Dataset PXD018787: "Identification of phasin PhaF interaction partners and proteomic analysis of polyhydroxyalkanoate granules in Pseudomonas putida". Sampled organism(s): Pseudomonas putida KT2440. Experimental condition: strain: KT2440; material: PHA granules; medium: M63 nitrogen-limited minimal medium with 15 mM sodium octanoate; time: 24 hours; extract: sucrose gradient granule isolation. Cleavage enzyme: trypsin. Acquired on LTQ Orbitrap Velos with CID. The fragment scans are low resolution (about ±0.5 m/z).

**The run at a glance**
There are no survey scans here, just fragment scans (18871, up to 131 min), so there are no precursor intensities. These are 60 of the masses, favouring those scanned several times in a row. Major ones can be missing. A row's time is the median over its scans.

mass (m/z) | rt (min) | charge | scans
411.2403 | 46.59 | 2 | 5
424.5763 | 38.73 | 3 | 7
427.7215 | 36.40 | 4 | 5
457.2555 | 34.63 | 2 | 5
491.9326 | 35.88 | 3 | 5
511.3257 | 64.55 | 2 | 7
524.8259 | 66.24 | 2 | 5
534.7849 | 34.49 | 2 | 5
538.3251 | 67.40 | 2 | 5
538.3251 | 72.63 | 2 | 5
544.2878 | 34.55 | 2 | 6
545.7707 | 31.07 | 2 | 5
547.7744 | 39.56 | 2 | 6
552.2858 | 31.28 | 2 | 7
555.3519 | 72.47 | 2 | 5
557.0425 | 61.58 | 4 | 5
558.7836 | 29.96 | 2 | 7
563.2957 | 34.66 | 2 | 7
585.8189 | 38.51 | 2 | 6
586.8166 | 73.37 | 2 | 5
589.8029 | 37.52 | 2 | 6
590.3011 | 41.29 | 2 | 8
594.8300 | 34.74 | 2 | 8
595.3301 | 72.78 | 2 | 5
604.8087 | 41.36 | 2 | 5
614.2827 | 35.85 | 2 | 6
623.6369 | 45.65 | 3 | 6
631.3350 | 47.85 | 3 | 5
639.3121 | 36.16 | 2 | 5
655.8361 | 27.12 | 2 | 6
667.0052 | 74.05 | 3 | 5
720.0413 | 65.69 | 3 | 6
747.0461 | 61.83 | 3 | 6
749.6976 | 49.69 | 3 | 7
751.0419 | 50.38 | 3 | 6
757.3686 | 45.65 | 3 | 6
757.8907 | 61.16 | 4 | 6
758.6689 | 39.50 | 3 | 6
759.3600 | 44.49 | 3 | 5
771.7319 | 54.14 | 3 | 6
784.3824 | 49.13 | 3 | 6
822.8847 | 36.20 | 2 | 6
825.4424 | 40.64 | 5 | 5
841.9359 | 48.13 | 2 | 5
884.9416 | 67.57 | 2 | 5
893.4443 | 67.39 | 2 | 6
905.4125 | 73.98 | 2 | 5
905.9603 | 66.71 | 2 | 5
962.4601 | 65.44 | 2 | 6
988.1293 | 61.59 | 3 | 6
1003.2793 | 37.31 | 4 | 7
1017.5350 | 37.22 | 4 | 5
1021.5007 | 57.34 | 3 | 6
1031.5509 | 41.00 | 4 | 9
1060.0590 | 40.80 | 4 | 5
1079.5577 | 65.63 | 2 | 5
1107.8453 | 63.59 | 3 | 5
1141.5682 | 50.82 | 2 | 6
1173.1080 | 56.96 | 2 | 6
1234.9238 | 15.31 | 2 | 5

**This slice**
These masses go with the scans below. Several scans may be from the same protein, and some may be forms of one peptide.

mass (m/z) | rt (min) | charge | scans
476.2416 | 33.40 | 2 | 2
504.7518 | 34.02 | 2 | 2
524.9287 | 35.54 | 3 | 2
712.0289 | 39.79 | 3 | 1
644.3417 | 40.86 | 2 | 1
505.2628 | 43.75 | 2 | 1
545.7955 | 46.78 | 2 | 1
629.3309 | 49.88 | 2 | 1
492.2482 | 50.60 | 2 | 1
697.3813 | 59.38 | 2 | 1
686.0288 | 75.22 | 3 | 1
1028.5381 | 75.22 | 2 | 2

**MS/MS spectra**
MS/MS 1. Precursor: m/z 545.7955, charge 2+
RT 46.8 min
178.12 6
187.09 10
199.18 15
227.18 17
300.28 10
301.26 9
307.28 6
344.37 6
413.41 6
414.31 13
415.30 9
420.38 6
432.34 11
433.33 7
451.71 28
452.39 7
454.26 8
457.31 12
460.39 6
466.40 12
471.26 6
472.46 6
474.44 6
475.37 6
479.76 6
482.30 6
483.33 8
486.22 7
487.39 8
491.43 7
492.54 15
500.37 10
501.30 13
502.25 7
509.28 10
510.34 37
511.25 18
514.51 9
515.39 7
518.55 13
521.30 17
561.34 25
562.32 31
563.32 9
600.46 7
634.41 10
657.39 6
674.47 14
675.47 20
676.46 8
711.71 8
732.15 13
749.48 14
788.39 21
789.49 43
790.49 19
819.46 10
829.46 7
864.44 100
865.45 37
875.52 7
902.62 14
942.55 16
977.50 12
Peak assignments:
y7	864.44
y7+i	865.45
b2	227.18
y4	521.30
a2	199.18
y6	749.48
y8	977.50
b4	457.31
y5	634.41
y3	420.38
y2	307.28
Top candidate: ILDDLTLC[Carbamidomethyl]K [very likely]

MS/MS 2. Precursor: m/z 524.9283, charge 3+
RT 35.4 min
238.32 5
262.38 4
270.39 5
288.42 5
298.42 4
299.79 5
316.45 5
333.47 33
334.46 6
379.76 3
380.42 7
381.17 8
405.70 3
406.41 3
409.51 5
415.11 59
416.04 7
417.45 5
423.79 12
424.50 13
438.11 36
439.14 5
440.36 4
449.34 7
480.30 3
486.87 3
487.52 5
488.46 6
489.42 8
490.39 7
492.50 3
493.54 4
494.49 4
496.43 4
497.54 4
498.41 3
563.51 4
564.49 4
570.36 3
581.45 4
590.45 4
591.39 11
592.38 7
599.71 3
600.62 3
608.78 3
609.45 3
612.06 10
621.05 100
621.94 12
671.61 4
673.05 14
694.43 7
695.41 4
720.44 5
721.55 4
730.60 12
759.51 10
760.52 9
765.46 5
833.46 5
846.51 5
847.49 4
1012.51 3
Peak assignments:
b11^2	621.05
y2	333.47
y11^2	673.05
y12^2	730.60
b11-H2O^2	612.06
y5	694.43
y6	765.46
y5+i	695.41
b10^2	563.51
Top candidate: IDKEGQHAFVDWK [near certain]
Source protein: UPF0312 protein PP_4981 (PP_4981, Q88D47)

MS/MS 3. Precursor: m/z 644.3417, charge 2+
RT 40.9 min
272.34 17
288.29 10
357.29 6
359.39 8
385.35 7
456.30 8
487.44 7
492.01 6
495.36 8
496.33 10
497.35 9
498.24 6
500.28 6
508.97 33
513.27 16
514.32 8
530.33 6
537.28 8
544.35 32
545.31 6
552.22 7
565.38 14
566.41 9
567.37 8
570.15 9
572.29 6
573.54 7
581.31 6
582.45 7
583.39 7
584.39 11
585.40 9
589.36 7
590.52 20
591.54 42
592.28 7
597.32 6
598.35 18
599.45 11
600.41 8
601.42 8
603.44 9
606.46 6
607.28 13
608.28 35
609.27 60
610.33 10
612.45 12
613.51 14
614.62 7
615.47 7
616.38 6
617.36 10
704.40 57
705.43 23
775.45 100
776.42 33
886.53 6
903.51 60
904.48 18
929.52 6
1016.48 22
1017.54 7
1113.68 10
Peak assignments:
y7	775.45
y8	903.51
y6	704.40
y7+i	776.42
y9^2	508.97
y5	544.35
y6+i	705.43
y9	1016.48
y8+i	904.48
b3	272.34
b5	513.27
y10^2	565.38
b6	584.39
b11	1113.68
b5-NH3	496.33
b5-H2O	495.36
y3	359.39
b4	385.35
y9+i	1017.54
y4	487.44
b9	929.52
a4	357.29
y5+i	545.31
y8-NH3	886.53
Top candidate: TGILQAC[Carbamidomethyl]GQLAR [near certain]
Source protein: Heptose kinase WapQ (PP_0346, Q88QY8)

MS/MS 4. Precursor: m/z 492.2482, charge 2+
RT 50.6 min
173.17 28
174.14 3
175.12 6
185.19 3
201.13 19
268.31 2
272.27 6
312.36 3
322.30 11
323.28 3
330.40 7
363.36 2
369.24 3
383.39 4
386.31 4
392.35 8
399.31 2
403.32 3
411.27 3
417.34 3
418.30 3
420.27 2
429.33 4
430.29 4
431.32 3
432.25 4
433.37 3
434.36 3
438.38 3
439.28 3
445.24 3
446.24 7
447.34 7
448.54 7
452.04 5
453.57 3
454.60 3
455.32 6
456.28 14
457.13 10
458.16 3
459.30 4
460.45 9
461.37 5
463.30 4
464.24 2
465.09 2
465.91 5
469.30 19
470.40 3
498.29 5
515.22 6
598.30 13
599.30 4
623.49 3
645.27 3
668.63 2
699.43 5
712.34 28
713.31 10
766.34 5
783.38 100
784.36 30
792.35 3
Peak assignments:
y6	783.38
y6+i	784.36
a2	173.17
y5	712.34
y3	469.30
b2	201.13
y4	598.30
y2	322.30
y5+i	713.31
y1	175.12
b5	515.22
y6-NH3	766.34
b5-NH3	498.29
y4+i	599.30
b6-NH3	645.27
b7-NH3	792.35
b4-NH3	369.24
y3+i	470.40
Top candidate: SLANEFFR [near certain]
Source protein: Ribose ABC transporter, periplasmic ribose-binding subunit (rbsB, Q88K38)

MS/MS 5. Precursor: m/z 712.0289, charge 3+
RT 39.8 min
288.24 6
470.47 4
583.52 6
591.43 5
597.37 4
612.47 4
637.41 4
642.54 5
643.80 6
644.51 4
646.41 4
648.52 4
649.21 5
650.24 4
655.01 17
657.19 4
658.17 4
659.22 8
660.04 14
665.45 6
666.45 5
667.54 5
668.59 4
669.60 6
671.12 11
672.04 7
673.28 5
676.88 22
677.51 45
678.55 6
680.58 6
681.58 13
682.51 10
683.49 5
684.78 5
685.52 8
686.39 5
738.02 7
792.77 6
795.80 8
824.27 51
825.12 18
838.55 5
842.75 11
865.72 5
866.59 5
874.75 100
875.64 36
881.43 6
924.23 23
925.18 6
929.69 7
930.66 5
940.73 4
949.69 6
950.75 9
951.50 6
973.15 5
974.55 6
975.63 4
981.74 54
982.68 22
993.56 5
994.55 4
Peak assignments:
y16^2	874.75
y18^2	981.74
y15^2	824.27
y17^2	924.23
y18^3	655.01
b7	660.04
y12^2	681.58
y13^2	738.02
b3	288.24
y5	591.43
Top candidate: TADVTGDLTM[Oxidation]HGVTKPVTFK [near certain]
Source protein: UPF0312 protein PP_4981 (PP_4981, Q88D47)

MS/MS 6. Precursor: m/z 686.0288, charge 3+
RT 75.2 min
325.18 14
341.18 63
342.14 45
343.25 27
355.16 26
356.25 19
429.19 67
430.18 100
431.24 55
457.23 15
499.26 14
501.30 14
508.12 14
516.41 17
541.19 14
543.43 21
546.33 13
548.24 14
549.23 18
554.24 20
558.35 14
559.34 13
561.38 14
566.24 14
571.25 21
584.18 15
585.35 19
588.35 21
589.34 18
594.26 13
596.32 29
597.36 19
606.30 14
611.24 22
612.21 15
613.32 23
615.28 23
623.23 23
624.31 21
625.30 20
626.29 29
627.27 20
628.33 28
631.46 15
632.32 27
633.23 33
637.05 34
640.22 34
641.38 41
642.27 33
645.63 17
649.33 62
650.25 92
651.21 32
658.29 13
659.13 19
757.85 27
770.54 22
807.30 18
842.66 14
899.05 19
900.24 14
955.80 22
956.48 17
Peak assignments:
b4	429.19
b6	628.33
b18^2	955.80
y7	770.54
b6-NH3	611.24
y5	543.43
b17^2	899.05
b16^2	842.66
y12^2	658.29
Top candidate: AIDEAQLEESAEQVVALIK [very likely]
Source protein: Carboxylesterase 2 (estB, Q88NB6)

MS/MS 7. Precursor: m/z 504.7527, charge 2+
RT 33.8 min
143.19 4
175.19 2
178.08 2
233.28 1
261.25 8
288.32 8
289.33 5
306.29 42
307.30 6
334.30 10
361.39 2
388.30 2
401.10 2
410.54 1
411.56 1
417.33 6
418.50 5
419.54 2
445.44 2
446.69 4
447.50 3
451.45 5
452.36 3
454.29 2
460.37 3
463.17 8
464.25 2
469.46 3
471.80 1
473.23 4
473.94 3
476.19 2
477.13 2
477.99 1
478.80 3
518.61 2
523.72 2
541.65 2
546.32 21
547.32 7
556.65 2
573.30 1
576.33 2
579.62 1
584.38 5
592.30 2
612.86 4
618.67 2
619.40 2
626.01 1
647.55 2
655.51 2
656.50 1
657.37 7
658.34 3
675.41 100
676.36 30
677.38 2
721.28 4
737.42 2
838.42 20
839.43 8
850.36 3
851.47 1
Peak assignments:
y5	675.41
a2	306.29
y5+i	676.36
y4	546.32
y6	838.42
b2	334.30
y2	288.32
y6+i	839.43
b3	463.17
y5-H2O	657.37
y4+i	547.32
y3	417.33
b5	721.28
a1	143.19
b4	592.30
y1	175.19
b3+i	464.25
Top candidate: [Carbamidomethyl]-LYEEEIR [very likely]

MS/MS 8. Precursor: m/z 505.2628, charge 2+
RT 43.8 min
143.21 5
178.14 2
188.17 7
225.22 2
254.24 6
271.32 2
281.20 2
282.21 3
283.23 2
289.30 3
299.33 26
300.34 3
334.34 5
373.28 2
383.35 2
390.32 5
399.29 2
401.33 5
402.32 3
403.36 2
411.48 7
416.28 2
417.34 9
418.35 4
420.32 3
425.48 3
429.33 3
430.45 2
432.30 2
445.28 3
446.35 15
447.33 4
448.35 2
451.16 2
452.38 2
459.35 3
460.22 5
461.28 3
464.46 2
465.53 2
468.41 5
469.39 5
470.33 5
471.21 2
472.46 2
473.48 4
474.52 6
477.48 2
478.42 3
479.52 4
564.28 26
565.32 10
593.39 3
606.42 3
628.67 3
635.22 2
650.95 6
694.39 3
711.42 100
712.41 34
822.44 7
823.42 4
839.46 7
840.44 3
Peak assignments:
y5	711.42
y5+i	712.41
y4	564.28
b2	299.33
b3	446.35
y4+i	565.32
y3	417.34
y6	839.46
y6-NH3	822.44
a1	143.21
b3+i	447.33
y6-NH3+i	823.42
y5-NH3	694.39
y2	289.30
y6+i	840.44
b3-NH3	429.33
b4	593.39
b2-NH3	282.21
b2-H2O	281.20
y3-H2O	399.29
Top candidate: [Carbamidomethyl]-LQFFQNR [very likely]

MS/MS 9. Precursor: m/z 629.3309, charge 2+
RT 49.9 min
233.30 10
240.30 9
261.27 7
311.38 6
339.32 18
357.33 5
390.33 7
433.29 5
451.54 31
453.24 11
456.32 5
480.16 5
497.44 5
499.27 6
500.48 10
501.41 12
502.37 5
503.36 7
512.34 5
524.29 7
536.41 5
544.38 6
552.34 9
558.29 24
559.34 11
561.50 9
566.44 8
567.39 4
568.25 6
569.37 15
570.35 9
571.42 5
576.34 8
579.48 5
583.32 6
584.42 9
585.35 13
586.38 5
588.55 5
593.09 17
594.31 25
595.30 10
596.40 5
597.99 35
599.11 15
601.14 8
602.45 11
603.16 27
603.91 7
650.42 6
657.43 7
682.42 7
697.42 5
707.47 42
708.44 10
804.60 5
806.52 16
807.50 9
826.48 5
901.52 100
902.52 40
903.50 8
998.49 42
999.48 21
Peak assignments:
y8	901.52
y8+i	902.52
y8^2	451.54
y5	558.29
b4-H2O	339.32
y4	501.41
y5+i	559.34
b3-H2O	240.30
b7-H2O	682.42
y6	657.43
b6-H2O	583.32
y10^2	544.38
b4	357.33
y7	804.60
y4+i	502.37
Top candidate: GISVPFVGPDNR [near certain]
Source protein: Ribose ABC transporter, periplasmic ribose-binding subunit (rbsB, Q88K38)

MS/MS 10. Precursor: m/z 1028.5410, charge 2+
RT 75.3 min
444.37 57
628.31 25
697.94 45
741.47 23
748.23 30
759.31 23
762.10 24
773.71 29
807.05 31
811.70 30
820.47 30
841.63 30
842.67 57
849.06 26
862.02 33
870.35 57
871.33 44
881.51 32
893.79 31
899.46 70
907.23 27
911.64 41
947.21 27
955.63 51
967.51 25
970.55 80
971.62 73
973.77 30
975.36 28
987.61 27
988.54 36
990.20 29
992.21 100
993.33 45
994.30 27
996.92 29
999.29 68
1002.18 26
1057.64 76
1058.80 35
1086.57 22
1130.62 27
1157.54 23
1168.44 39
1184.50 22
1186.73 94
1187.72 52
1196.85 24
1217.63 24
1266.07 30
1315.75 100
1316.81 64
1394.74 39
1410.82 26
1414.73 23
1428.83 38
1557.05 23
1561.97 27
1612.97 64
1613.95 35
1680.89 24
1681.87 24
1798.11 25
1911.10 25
Peak assignments:
y12	1315.75
y11	1186.73
y9	970.55
y10	1057.64
y8	899.46
b9	999.29
y12+i	1316.81
b15	1612.97
b8	870.35
y4	444.37
y11+i	1187.72
y13	1428.83
b15+i	1613.95
y10+i	1058.80
y13-H2O	1410.82
b6	628.31
b13	1414.73
b11	1157.54
b7	741.47
y14	1557.05
b10	1086.57
Top candidate: AIDEAQLEESAEQVVALIK [near certain]
Source protein: Carboxylesterase 2 (estB, Q88NB6)

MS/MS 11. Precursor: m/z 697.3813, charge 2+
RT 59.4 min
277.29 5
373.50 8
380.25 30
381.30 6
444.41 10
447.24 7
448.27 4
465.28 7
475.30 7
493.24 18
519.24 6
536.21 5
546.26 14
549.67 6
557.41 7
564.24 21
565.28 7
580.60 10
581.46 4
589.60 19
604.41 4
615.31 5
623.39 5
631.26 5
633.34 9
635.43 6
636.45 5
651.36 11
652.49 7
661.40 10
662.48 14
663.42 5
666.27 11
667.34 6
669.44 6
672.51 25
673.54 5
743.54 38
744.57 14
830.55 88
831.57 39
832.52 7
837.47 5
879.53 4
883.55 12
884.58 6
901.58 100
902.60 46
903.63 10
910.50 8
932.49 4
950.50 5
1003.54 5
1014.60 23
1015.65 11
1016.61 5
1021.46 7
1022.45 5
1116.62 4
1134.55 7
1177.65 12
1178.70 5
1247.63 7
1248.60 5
Peak assignments:
y9	901.58
y8	830.55
y9+i	902.60
y8+i	831.57
y7	743.54
b3	380.25
y6	672.51
y10	1014.60
b5	564.24
y11^2	589.60
b4	493.24
y7+i	744.57
b5-H2O	546.26
y9-H2O	883.55
y11	1177.65
y10+i	1015.65
b6	651.36
y4	444.41
y11-H2O^2	580.60
b6-H2O	633.34
y3	373.50
b5+i	565.28
y5	557.41
b10	1021.46
b4-H2O	475.30
b11	1134.55
b12	1247.63
a4	465.28
b3+i	381.30
y6+i	673.54
y11+i	1178.70
b8	837.47
b10-H2O	1003.54
b10+i	1022.45
b12+i	1248.60
a6	623.39
b9	950.50
b11-H2O	1116.62
b9-H2O	932.49
Top candidate: TDYLASADLALLK [near certain]
Source protein: Heptose kinase WapQ (PP_0346, Q88QY8)

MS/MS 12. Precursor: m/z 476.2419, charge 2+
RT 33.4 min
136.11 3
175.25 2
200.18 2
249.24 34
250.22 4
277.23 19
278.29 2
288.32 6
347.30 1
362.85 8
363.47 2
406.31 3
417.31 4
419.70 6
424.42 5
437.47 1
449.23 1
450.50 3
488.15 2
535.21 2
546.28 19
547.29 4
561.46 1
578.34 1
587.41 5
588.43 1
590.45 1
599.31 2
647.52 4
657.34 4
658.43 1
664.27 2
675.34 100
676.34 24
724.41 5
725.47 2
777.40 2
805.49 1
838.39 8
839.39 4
Compared with scan 7, this peptide measures about 57.02 Da lighter. Shared peaks include scan 7's y2, y3, y4, y5 and y6. Shifted by that mass: scan 7's b2 to 277.23, b3 to 406.31, b5 to 664.27.
Peak assignments:
y5	675.34
a2	249.24
y5+i	676.34
b2	277.23
y4	546.28
y6	838.39
y6^2	419.70
y2	288.32
y5-H2O	657.34
y6+i	839.39
y3	417.31
y4+i	547.29
Y immonium	136.11
b3	406.31
b5	664.27
b6	777.40
Top candidate: LYEEEIR [near certain]

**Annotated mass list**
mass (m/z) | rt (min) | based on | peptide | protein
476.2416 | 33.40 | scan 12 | LYEEEIR | -
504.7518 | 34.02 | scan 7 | [Carbamidomethyl]-LYEEEIR | -
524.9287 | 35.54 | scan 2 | IDKEGQHAFVDWK | PP_4981
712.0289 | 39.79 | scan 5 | TADVTGDLTM[Oxidation]HGVTKPVTFK | PP_4981
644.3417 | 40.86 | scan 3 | TGILQAC[Carbamidomethyl]GQLAR | Heptose kinase WapQ (Q88QY8)
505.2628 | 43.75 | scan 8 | [Carbamidomethyl]-LQFFQNR | -
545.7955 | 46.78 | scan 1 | ILDDLTLC[Carbamidomethyl]K | -
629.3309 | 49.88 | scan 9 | GISVPFVGPDNR | rbsB
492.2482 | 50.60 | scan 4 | SLANEFFR | rbsB
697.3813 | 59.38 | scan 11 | TDYLASADLALLK | Heptose kinase WapQ (Q88QY8)
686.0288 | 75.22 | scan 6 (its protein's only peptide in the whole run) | AIDEAQLEESAEQVVALIK | estB (rests on one peptide)
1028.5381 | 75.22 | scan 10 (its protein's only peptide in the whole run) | AIDEAQLEESAEQVVALIK | estB (rests on one peptide)

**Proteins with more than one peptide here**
- Scans 2 and 5: 2 peptides of UPF0312 protein PP_4981 (PP_4981, Q88D47). These scans cover residues 28-40 and 120-139 of its 192 residues.
- Scans 3 and 11: 2 peptides of Heptose kinase WapQ (PP_0346, Q88QY8). These scans cover residues 2-14 and 140-151 of its 250 residues.
- Scans 4 and 9: 2 peptides of Ribose ABC transporter, periplasmic ribose-binding subunit (rbsB, Q88K38). These scans cover residues 41-48 and 136-147 of its 319 residues.